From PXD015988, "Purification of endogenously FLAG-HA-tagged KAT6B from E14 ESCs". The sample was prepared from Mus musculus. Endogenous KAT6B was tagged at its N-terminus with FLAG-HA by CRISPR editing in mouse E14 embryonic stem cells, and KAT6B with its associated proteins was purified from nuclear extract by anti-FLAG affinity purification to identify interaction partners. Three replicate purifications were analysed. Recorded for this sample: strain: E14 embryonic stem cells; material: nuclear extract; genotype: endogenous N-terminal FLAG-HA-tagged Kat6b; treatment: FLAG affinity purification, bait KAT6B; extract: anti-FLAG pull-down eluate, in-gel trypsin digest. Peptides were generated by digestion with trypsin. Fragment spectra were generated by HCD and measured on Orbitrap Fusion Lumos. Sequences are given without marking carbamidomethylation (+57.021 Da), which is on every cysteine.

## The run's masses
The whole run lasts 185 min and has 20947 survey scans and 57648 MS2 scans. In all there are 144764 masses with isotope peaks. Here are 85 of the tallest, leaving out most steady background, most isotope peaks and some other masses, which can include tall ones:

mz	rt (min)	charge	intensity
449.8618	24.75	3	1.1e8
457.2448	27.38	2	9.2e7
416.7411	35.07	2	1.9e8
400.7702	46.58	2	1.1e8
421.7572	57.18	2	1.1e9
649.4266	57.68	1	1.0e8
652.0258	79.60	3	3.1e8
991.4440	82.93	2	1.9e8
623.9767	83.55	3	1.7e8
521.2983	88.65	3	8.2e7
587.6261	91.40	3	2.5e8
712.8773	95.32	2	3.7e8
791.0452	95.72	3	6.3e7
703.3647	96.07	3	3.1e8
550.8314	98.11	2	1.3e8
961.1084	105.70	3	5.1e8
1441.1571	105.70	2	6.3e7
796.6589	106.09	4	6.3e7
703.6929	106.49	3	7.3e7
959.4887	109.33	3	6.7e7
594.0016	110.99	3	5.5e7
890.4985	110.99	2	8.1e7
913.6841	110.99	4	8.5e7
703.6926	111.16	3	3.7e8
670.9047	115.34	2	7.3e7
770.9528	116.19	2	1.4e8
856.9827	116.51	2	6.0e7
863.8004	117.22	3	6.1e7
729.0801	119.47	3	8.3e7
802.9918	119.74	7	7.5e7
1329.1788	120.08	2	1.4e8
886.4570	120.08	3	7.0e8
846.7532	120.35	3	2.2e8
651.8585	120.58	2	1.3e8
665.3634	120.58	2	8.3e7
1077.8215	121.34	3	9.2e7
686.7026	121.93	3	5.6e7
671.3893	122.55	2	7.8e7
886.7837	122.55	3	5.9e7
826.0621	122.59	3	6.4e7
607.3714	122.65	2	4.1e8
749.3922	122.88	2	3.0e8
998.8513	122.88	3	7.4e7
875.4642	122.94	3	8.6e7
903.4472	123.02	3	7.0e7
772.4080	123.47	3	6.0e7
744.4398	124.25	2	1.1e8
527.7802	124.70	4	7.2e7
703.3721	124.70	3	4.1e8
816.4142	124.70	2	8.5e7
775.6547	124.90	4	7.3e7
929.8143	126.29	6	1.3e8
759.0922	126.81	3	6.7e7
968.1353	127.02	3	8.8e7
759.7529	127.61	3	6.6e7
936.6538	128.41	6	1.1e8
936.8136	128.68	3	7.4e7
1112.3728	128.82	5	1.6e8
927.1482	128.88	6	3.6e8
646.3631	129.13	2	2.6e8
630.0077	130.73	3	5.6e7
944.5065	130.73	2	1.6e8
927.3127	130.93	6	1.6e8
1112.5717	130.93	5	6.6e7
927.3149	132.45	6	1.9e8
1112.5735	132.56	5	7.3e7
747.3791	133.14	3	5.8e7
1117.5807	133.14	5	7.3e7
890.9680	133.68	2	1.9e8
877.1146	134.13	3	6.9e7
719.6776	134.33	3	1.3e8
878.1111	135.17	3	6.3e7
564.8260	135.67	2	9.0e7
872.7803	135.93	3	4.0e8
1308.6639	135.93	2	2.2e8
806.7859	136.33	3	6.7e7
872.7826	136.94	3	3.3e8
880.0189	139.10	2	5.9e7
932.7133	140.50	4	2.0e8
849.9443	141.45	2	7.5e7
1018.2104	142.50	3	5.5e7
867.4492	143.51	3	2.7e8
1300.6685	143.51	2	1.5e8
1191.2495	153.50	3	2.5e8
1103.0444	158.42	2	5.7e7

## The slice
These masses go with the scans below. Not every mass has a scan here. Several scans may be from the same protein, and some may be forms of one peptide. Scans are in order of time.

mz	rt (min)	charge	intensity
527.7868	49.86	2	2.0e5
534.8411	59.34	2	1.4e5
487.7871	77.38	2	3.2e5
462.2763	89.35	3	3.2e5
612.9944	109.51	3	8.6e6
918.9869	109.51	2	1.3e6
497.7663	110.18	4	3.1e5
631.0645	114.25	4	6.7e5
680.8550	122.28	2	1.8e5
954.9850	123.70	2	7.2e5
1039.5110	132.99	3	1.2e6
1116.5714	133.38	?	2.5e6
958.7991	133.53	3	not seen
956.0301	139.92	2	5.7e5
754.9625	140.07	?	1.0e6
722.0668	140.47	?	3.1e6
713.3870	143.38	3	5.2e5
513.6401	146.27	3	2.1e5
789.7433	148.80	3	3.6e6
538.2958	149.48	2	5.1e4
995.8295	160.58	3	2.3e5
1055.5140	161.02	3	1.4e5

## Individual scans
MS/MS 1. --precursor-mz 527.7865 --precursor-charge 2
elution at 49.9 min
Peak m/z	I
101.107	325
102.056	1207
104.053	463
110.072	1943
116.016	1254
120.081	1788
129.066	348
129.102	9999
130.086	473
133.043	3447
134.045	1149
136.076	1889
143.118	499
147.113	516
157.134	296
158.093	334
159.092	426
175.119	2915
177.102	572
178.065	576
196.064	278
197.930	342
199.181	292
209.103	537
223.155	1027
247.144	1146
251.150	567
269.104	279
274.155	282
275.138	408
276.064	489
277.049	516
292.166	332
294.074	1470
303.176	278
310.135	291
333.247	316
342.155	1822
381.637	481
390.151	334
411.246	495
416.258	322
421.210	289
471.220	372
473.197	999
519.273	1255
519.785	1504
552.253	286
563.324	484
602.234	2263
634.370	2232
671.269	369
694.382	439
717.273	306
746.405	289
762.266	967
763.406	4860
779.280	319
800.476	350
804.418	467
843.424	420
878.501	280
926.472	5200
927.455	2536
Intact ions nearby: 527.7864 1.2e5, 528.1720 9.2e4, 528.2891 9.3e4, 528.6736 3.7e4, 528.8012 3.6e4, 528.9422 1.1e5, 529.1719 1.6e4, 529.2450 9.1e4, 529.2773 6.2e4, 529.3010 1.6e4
Proposed peptide: KYEAFLQR, 0.99
Protein: Unconventional myosin-Ic (Myo1c, Q9WTI7)
Peak annotations: 926.472 [y7] | 763.406 [y6] | 175.119 [y1] | 634.370 [y5] | 136.076 [immonium Y] | 120.081 [immonium F] | 519.273 [p-NH3++] | 102.056 [immonium E] | 563.324 [y4] | 275.138 [b2-NH3] | 158.093 [y1-NH3] | 292.166 [b2] | 101.107 [a1] | 416.258 [y3] | 421.210 [b3] | 274.155 [b2-H2O] | 303.176 [y2]

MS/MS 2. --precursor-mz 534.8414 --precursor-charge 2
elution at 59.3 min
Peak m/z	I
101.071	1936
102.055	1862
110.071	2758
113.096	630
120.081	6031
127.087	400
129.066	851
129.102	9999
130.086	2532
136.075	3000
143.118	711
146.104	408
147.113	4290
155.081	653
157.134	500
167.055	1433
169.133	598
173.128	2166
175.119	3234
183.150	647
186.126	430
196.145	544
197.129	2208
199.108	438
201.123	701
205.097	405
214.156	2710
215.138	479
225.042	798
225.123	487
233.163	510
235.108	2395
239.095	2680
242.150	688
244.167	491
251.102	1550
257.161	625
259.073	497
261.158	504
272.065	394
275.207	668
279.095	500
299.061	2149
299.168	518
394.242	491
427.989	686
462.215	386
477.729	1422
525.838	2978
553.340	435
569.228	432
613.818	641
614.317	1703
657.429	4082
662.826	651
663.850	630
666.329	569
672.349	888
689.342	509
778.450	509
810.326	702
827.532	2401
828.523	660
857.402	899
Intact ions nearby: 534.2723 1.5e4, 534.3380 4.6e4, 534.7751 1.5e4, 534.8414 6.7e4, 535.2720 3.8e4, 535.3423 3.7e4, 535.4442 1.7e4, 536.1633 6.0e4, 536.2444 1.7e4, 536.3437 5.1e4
Proposed peptide: QLGLPTALKK, 0.99
Protein: mRNA turnover protein 4 homolog (Mrto4, Q9D0I8)
Peak annotations: 129.102 [y1-H2O] | 147.113 [y1] | 657.429 [y6] | 525.838 [p-H2O++] | 214.156 [a2] | 130.086 [y1-NH3] | 827.532 [y8] | 101.071 [a1] | 242.150 [b2] | 275.207 [y2] | 299.168 [b3] | 394.242 [b4-H2O] | 225.123 [b2-NH3]

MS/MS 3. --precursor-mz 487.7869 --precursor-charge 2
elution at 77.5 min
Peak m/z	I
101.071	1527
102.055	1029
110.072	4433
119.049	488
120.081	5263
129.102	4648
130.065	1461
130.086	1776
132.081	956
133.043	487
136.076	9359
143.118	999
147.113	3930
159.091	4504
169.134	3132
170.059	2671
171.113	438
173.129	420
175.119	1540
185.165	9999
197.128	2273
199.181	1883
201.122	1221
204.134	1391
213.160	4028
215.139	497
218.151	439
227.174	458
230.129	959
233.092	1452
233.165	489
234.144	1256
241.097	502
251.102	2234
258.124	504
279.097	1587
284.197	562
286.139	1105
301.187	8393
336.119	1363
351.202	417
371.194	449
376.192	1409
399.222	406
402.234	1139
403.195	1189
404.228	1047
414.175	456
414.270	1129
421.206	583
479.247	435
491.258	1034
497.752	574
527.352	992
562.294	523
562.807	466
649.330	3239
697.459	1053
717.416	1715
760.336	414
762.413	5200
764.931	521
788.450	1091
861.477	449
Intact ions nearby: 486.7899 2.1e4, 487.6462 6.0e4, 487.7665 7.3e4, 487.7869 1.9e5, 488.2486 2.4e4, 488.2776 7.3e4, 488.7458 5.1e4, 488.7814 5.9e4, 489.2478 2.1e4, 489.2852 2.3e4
Proposed peptide: LVISASWAK, 0.99
Protein: Exocyst complex component 4 (Exoc4, O35382)
Peak annotations: 185.165 [a2] | 762.413 [y7] | 129.102 [y1-H2O] | 159.091 [immonium W] | 213.160 [b2] | 147.113 [y1] | 649.330 [y6] | 130.086 [y1-NH3] | 201.122 [y2-NH3] | 404.228 [y3] | 491.258 [y4] | 562.294 [y5] | 861.477 [y8] | 218.151 [y2]
Probable second peptide in the scan: YDGIILPGK [z=2] - 204.134 [y2] | 279.097 [b2] | 301.187 [y3] | 336.119 [b3] | 414.270 [y4] | 527.352 [y5] | 697.459 [y7]

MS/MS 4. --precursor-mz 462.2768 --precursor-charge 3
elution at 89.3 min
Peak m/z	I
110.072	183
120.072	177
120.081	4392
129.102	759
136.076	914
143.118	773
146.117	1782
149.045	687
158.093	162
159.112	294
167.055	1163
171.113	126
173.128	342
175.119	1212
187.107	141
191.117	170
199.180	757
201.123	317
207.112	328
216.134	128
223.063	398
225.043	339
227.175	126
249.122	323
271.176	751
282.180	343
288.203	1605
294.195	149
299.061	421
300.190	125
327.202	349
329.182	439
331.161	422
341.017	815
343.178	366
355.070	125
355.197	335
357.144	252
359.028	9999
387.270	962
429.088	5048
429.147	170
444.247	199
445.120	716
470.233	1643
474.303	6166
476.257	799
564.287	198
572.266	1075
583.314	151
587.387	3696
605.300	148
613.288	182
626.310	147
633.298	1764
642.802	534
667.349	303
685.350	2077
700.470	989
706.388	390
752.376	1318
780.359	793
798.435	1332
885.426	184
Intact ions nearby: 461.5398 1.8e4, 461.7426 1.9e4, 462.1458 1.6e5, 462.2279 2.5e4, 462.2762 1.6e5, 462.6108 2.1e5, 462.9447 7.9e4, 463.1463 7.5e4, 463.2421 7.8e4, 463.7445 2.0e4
Proposed peptide: SKDPSGLLISVIR, 0.99
Protein: Exocyst complex component 4 (Exoc4, O35382)
Peak annotations: 474.303 [y4] | 587.387 [y5] | 685.350 [b7] | 288.203 [y2] | 798.435 [b8] | 175.119 [y1] | 572.266 [b6] | 700.470 [y6] | 387.270 [y3] | 271.176 [y2-NH3] | 331.161 [b3] | 343.178 [b7++] | 282.180 [int ISV-H2O] | 355.197 [int PSGL] | 249.122 [b5-H2O++] | 158.093 [y1-NH3] | 294.195 [y5++] | 216.134 [b2] | 300.190 [int ISV]

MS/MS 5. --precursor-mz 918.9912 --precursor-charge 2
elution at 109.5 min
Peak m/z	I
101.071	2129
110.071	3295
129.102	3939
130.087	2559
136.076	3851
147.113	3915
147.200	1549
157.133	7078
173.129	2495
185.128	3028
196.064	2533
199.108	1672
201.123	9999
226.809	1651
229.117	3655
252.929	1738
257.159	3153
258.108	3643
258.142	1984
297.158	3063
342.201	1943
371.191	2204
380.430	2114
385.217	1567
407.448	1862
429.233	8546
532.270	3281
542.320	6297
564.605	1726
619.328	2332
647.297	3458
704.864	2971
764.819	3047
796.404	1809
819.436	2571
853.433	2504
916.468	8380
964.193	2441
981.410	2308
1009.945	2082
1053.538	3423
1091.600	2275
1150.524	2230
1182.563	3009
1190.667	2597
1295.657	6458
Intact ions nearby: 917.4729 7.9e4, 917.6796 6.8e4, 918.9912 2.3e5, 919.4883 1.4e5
Proposed peptide: SLVEIIEHGLVDEQQK, 0.99
Protein: Splicing factor 3B subunit 1 (Sf3b1, Q99NB9)
Peak annotations: 201.123 [b2] | 429.233 [b4] | 916.468 [y8] | 1295.657 [y11] | 542.320 [b5] | 129.102 [y1-H2O] | 147.113 [y1] | 229.117 [int VE] | 258.108 [int EQ] | 647.297 [y5] | 1053.538 [y9] | 110.071 [immonium H] | 532.270 [y4] | 257.159 [y2-H2O] | 1182.563 [y10] | 704.864 [y12++] | 1190.667 [b11] | 130.087 [y1-NH3] | 173.129 [a2] | 1091.600 [b10] | 101.071 [immonium Q] | 258.142 [y2-NH3] | 342.201 [int LVE] | 385.217 [y3-H2O]

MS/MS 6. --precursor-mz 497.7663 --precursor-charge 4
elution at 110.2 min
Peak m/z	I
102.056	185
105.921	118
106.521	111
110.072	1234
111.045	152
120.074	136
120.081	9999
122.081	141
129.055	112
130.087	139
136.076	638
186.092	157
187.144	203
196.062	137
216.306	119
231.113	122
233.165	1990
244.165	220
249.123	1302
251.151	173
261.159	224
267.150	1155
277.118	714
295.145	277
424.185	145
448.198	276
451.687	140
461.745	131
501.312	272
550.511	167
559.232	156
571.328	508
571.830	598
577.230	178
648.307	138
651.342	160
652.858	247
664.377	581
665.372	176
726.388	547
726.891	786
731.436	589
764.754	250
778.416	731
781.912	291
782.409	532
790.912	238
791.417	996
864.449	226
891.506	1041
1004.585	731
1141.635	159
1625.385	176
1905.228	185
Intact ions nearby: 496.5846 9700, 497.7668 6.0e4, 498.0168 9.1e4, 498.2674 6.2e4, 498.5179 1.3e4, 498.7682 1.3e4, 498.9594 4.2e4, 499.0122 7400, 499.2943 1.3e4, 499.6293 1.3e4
Proposed peptide: LFFEFYHLLNYTRPK, 0.99
Protein: DNA (cytosine-5)-methyltransferase 3B (Dnmt3b, O88509)
Peak annotations: 120.081 [immonium F] | 233.165 [a2] | 249.123 [int FE-CO] | 110.072 [immonium H] | 267.150 [int FF-CO] | 891.506 [y7] | 726.891 [y11++ isotope] | 778.416 [y6] | 1004.585 [y8] | 277.118 [int FE] | 136.076 [immonium Y] | 571.830 [y9++ isotope] | 664.377 [y5] | 726.388 [y11++] | 782.409 [y12-NH3++] | 571.328 [y9++] | 781.912 [y12-H2O++] | 295.145 [int FF] | 448.198 [int FYH] | 501.312 [y4] | 652.858 [y10++] | 790.912 [y12++] | 864.449 [y13++] | 261.159 [b2] | 244.165 [y2] | 102.056 [immonium E] | 251.151 [int HL] | 1141.635 [y9] | 424.185 [int FFE] | 130.087 [y1-NH3]

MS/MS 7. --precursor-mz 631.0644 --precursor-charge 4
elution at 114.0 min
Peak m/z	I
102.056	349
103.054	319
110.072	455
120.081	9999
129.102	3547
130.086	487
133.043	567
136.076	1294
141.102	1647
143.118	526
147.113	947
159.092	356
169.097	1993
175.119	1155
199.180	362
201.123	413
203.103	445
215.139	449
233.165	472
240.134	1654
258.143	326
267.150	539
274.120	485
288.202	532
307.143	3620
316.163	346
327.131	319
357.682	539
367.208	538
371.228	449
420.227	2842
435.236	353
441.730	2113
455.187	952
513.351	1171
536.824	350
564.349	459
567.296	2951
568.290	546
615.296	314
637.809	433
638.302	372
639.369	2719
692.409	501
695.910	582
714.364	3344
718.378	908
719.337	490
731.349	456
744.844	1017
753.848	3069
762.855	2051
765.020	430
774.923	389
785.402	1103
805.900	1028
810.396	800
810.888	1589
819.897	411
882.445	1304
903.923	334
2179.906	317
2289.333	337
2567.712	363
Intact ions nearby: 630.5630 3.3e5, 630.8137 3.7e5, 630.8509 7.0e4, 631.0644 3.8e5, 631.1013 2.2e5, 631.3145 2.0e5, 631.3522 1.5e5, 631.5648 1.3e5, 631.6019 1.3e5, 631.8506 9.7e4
Proposed peptide: EKLTELMFEQYNIPAFFLCK, 0.90
Protein: Actin-like protein 6B (Actl6b, Q99MR0)
Peak annotations: 120.081 [immonium F] | 307.143 [y2] | 129.102 [y1-H2O] | 714.364 [y5] | 567.296 [y4] | 420.227 [y3] | 441.730 [y7++] | 169.097 [int PA] | 240.134 [b2-H2O] | 141.102 [int PA-CO] | 882.445 [y7] | 136.076 [immonium Y] | 785.402 [y6] | 147.113 [y1] | 133.043 [immonium C(cam)] | 357.682 [y5++] | 130.086 [y1-NH3] | 274.120 [int LC] | 371.228 [b3] | 215.139 [int LT] | 102.056 [a1] | 316.163 [int PAF] | 258.143 [b2]

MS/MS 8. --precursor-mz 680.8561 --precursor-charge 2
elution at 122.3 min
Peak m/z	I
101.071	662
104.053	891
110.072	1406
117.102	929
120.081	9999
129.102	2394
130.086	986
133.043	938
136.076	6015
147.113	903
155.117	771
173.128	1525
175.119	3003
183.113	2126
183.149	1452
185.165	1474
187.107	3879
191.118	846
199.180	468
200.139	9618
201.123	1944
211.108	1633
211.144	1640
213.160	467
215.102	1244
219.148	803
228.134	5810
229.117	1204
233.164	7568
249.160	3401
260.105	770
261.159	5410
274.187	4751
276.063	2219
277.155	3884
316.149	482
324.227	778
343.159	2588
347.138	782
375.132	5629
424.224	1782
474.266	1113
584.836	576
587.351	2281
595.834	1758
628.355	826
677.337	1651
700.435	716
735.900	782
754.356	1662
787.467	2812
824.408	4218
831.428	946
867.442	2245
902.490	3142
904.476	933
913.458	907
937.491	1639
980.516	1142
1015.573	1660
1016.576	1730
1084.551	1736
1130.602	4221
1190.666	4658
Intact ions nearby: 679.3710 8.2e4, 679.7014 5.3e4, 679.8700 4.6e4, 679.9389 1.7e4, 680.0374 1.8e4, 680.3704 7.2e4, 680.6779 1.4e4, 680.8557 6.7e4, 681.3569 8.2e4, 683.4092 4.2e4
Proposed peptide: YLFIFSVANMR, 0.99
Protein: mRNA turnover protein 4 homolog (Mrto4, Q9D0I8)
Peak annotations: 120.081 [immonium F] | 136.076 [immonium Y] | 824.408 [y7] | 277.155 [b2] | 249.160 [a2] | 175.119 [y1] | 424.224 [b3] | 1084.551 [y9] | 677.337 [y6] | 937.491 [y8] | 104.053 [immonium M]
Probable second peptide in the scan: NLDLDSIIAEVR [z=2] - 228.134 [b2] | 274.187 [y2] | 343.159 [b3] | 474.266 [y4] | 587.351 [y5] | 700.435 [y6] | 787.467 [y7] | 902.490 [y8] | 1015.573 [y9] | 1130.602 [y10]

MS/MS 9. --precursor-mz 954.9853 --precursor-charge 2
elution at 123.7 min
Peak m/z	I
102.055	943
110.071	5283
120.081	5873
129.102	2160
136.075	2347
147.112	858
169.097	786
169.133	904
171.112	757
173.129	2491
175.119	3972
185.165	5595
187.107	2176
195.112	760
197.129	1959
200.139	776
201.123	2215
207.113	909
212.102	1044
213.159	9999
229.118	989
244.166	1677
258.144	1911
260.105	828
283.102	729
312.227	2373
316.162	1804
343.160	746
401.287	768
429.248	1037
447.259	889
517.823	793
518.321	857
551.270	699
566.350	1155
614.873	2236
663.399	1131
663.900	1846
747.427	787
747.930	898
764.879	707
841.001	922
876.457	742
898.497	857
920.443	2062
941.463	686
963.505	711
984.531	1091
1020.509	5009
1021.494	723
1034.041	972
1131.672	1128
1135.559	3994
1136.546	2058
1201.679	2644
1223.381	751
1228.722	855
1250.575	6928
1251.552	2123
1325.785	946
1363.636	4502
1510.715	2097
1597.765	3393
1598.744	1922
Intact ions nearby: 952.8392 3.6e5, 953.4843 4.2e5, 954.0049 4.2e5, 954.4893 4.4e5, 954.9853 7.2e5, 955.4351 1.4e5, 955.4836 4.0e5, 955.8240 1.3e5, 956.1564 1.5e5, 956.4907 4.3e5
Proposed peptide: IVVSFLDDGSNMTELIR, 0.99
Protein: RNA-binding protein 45 (Rbm45, Q8BHN5)
Peak annotations: 213.159 [b2] | 1250.575 [y11] | 120.081 [immonium F] | 185.165 [a2] | 1020.509 [y9] | 1363.636 [y12] | 1135.559 [y10] | 175.119 [y1] | 1597.765 [y14] | 312.227 [b3] | 201.123 [int LD-CO] | 187.107 [int VS] | 1510.715 [y13] | 229.118 [int LD] | 102.055 [immonium E] | 447.259 [int VSFL] | 169.097 [int VS-H2O] | 401.287 [y3] | 876.457 [y7] | 963.505 [y8]

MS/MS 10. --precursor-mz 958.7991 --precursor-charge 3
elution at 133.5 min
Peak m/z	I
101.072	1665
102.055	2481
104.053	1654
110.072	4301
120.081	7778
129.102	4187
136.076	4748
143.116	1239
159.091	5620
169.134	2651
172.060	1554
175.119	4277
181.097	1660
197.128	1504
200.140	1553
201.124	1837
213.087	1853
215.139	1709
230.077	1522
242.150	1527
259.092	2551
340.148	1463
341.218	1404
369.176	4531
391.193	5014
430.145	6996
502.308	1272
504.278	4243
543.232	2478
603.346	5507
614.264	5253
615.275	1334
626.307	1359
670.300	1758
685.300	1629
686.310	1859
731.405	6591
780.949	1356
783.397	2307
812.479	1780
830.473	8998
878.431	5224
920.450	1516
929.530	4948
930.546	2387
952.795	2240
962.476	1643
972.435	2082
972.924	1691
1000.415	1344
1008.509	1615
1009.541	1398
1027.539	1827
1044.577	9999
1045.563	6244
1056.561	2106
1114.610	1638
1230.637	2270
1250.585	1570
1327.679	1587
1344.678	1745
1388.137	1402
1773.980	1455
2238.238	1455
Proposed peptide: VPDGVSDIKEEVEMNWDVVQVLSER as its M+2 isotope, 0.75; else VPDGVSDIKEEVEMN[Deamidated]WDVVQVLSER as its M+1 isotope, 0.15
Protein: S1 RNA-binding domain-containing protein 1 (Srbd1, Q497V5)
Peak annotations under the best match: 1044.577 [y9] | 830.473 [y7] | 731.405 [y6] | 159.091 [immonium W] | 603.346 [y5] | 391.193 [y3] | 929.530 [y8] | 369.176 [b4] | 175.119 [y1] | 504.278 [y4] | 169.134 [a2] | 259.092 [int EE] | 102.055 [immonium E] | 783.397 [b8] | 1230.637 [y10] | 972.435 [b17++] | 213.087 [int PD] | 201.124 [int LS] | 1027.539 [y9-NH3] | 670.300 [b7] | 1344.678 [y11] | 101.072 [immonium Q] | 104.053 [immonium M] | 1327.679 [y11-NH3] | 197.128 [b2] | 341.218 [int QVL] | 626.307 [b12-NH3++]

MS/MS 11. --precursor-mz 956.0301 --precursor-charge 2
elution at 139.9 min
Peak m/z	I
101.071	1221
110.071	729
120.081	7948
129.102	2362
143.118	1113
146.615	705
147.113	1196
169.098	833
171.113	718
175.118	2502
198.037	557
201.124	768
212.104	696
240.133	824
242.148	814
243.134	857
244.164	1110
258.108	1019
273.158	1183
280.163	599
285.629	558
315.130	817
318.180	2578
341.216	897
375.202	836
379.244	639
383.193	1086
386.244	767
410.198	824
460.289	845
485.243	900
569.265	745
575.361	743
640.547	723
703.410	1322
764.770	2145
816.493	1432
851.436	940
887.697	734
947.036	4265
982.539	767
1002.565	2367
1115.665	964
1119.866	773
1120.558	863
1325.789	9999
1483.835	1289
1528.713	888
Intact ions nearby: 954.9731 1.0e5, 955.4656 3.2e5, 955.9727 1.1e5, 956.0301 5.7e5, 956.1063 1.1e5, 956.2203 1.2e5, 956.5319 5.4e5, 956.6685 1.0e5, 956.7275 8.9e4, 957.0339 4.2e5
Proposed peptide: QEGLSAPLLWLQSSLIR, 0.90
Protein: Protein timeless homolog (Timeless, Q9R1X4)
Peak annotations: 1325.789 [y11] | 947.036 [p-H2O++] | 175.118 [y1] | 1002.565 [y8] | 816.493 [y7] | 703.410 [y6] | 101.071 [a1] | 143.118 [int GL-CO] | 258.108 [b2] | 1115.665 [y9] | 169.098 [int AP] | 410.198 [b4-H2O] | 315.130 [b3] | 242.148 [int LQ] | 201.124 [int LS] | 569.265 [b6-NH3] | 171.113 [int GL]

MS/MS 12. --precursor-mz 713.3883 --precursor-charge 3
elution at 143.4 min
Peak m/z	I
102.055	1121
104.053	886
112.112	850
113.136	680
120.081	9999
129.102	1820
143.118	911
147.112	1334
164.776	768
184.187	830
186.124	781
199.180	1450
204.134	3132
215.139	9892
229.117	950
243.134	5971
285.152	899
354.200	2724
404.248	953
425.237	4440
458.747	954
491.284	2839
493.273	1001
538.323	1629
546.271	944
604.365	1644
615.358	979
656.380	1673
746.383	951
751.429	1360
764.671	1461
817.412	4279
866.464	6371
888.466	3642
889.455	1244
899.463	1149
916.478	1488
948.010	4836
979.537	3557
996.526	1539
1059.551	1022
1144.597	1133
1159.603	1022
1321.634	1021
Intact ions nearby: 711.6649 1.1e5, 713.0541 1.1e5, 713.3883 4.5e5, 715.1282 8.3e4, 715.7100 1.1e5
Proposed peptide: LEPPDHVSLAVLDFISSLGK as its M+1 isotope, 0.99
Protein: FIGNL1-interacting regulator of recombination and mitosis (Firrm, Q3TQQ9)
Peak annotations: 120.081 [immonium F] | 215.139 [a2] | 866.464 [y8] | 243.134 [b2] | 948.010 [y18++] | 979.537 [y9] | 204.134 [y2] | 491.284 [y5] | 129.102 [y1-H2O] | 604.365 [y6] | 751.429 [y7] | 147.112 [y1] | 102.055 [immonium E] | 1059.551 [b10] | 404.248 [y4] | 229.117 [int LD] | 186.124 [y2-H2O]

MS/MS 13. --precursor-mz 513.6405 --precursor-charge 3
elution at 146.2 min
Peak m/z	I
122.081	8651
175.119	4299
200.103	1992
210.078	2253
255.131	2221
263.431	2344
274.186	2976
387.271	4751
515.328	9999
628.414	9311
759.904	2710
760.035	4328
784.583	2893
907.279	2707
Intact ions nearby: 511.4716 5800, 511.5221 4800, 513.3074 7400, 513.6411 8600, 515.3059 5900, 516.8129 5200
Proposed peptide: AAGLGDLGAALLQLVR as its M+1 isotope, 0.90
Protein: Steroid hormone receptor ERR1 (Esrra, O08580)
Peak annotations: 515.328 [y4] | 628.414 [y5] | 387.271 [y3] | 175.119 [y1] | 274.186 [y2] | 200.103 [b3]

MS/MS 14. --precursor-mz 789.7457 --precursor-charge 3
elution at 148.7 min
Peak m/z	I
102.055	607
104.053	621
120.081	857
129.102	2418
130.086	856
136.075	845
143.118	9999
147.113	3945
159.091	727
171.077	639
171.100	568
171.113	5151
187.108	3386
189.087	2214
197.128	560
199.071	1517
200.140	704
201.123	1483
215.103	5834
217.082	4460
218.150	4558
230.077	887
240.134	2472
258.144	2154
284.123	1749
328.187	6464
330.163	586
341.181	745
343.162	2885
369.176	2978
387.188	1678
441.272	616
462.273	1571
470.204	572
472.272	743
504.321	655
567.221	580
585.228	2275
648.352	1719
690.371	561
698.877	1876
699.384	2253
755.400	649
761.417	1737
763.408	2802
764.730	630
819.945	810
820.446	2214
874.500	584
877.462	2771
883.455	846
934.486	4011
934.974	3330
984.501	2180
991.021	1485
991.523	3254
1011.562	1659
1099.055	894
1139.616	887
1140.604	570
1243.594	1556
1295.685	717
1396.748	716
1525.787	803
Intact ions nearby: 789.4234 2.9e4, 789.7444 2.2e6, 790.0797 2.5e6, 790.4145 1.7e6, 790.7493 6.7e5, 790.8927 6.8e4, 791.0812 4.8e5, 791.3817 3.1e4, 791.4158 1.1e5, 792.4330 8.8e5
Proposed peptide: GLSELNDIETGVQHILADMIAK, 0.99
Protein: S1 RNA-binding domain-containing protein 1 (Srbd1, Q497V5)
Peak annotations: 143.118 [a2] | 171.113 [b2] | 218.150 [y2] | 217.082 [int SE] | 934.486 [y17++] | 147.113 [y1] | 991.523 [y18++ isotope] | 369.176 [b4-H2O] | 343.162 [int LND] | 763.408 [y14++] | 877.462 [y16++] | 240.134 [b3-H2O] | 129.102 [y1-H2O] | 699.384 [y13++ isotope] | 189.087 [int SE-CO] | 258.144 [b3] | 698.877 [y13++] | 761.417 [y7] | 648.352 [y12++] | 387.188 [b4] | 1011.562 [y9] | 462.273 [y4] | 199.071 [int SE-H2O] | 991.021 [y18++] | 201.123 [y2-NH3] | 1099.055 [y20++] | 230.077 [int ND] | 1139.616 [y10] | 130.086 [y1-NH3] | 819.945 [y15++] | 1525.787 [y14] | 1396.748 [y13] | 200.140 [y2-H2O] | 104.053 [immonium M] | 102.055 [immonium E] | 330.163 [int LSE] | 874.500 [y8] | 690.371 [y13-NH3++]

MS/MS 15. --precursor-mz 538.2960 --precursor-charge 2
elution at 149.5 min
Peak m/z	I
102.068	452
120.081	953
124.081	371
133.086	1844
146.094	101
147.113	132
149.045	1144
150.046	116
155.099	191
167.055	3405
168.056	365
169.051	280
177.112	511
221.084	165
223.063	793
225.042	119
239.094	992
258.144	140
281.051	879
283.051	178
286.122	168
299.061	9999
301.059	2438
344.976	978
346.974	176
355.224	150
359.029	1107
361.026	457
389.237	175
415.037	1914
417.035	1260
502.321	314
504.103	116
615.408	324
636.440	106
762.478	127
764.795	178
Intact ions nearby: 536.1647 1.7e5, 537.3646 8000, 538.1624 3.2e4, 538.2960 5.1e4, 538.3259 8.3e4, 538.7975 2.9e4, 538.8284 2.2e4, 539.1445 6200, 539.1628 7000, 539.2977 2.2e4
Proposed peptide: TNMNLIEIK, 0.90
Protein: SMC5-SMC6 complex localization factor protein 1 (Slf1, Q8R3P9)
Peak annotations: 615.408 [y5] | 502.321 [y4] | 389.237 [y3] | 147.113 [y1]

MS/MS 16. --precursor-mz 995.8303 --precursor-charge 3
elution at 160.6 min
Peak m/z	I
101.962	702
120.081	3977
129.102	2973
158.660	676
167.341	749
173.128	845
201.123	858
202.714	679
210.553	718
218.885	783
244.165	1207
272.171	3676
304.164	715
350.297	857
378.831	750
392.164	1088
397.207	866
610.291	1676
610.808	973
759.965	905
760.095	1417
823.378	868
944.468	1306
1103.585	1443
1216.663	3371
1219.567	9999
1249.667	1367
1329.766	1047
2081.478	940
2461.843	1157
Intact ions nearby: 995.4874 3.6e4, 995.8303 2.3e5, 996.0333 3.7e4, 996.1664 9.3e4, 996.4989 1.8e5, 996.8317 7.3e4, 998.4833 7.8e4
Proposed peptide: VPFTEEQLFSIFDIVPGLEYCEVPR as its M+1 isotope, 0.60
Protein: RNA-binding protein 45 (Rbm45, Q8BHN5), if the peptide is right
Peak annotations: 1219.567 [y10] | 120.081 [immonium F] | 272.171 [y2] | 610.291 [y10++] | 944.468 [b8] | 823.378 [y6] | 397.207 [int PGLE] | 201.123 [int SI] | 173.128 [int SI-CO]

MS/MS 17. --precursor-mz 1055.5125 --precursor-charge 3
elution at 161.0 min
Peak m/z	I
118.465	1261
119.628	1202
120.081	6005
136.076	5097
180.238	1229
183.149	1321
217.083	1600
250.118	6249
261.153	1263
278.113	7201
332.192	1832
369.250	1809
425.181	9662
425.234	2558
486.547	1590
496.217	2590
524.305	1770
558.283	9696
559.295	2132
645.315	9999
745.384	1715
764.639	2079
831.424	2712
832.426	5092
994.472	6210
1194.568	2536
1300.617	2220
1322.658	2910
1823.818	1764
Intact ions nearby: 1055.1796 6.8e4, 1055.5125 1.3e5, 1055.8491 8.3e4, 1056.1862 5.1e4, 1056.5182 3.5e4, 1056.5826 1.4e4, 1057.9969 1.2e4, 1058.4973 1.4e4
Proposed peptide: NYFAPLDVVYCIVSEAGASIYSVSPEANK as its M+1 isotope, 0.90
Protein: S1 RNA-binding domain-containing protein 1 (Srbd1, Q497V5)
Peak annotations: 645.315 [y6] | 558.283 [y5] | 425.181 [b3] | 278.113 [b2] | 250.118 [a2] | 994.472 [y9] | 120.081 [immonium F] | 136.076 [immonium Y] | 832.426 [y8 isotope] | 1322.658 [y13] | 831.424 [y8] | 496.217 [b4] | 332.192 [y3] | 524.305 [int PLDVV] | 217.083 [int SE] | 261.153 [y2]

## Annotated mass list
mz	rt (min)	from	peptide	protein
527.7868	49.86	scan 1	KYEAFLQR	Myo1c
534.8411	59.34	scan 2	QLGLPTALKK	Mrto4
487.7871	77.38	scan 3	LVISASWAK	Exoc4
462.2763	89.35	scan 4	SKDPSGLLISVIR	Exoc4
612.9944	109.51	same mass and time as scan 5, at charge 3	SLVEIIEHGLVDEQQK	Sf3b1
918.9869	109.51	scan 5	SLVEIIEHGLVDEQQK	Sf3b1
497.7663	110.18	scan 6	LFFEFYHLLNYTRPK	Dnmt3b
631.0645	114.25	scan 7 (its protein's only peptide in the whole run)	EKLTELMFEQYNIPAFFLCK	Actl6b (rests on one peptide)
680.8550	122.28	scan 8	YLFIFSVANMR	Mrto4
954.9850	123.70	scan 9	IVVSFLDDGSNMTELIR	Rbm45
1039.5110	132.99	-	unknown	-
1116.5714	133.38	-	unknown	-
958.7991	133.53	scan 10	VPDGVSDIKEEVEMNWDVVQVLSER as its M+2 isotope (uncertain)	Srbd1
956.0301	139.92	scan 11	QEGLSAPLLWLQSSLIR	Timeless
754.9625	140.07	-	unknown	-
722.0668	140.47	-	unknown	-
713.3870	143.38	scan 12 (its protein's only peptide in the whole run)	LEPPDHVSLAVLDFISSLGK as its M+1 isotope	Firrm (rests on one peptide)
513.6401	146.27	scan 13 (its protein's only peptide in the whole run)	AAGLGDLGAALLQLVR as its M+1 isotope	Esrra (rests on one peptide)
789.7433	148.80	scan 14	GLSELNDIETGVQHILADMIAK	Srbd1
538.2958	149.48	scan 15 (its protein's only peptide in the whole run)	TNMNLIEIK	Slf1 (rests on one peptide)
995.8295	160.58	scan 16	VPFTEEQLFSIFDIVPGLEYCEVPR as its M+1 isotope (uncertain)	Rbm45, if the peptide is right
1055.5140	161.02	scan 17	NYFAPLDVVYCIVSEAGASIYSVSPEANK as its M+1 isotope	Srbd1

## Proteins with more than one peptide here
- Scans 2 and 8: 2 peptides of mRNA turnover protein 4 homolog (Mrto4, Q9D0I8). These scans cover residues 39-49 and 155-164 of its 239 residues.
- Scans 3 and 4: 2 peptides of Exocyst complex component 4 (Exoc4, O35382). These scans cover residues 17-29 and 634-642 of its 975 residues.
- Scans 10, 14 and 17: 3 peptides of S1 RNA-binding domain-containing protein 1 (Srbd1, Q497V5). These scans cover residues 192-216, 353-374 and 610-638 of its 982 residues.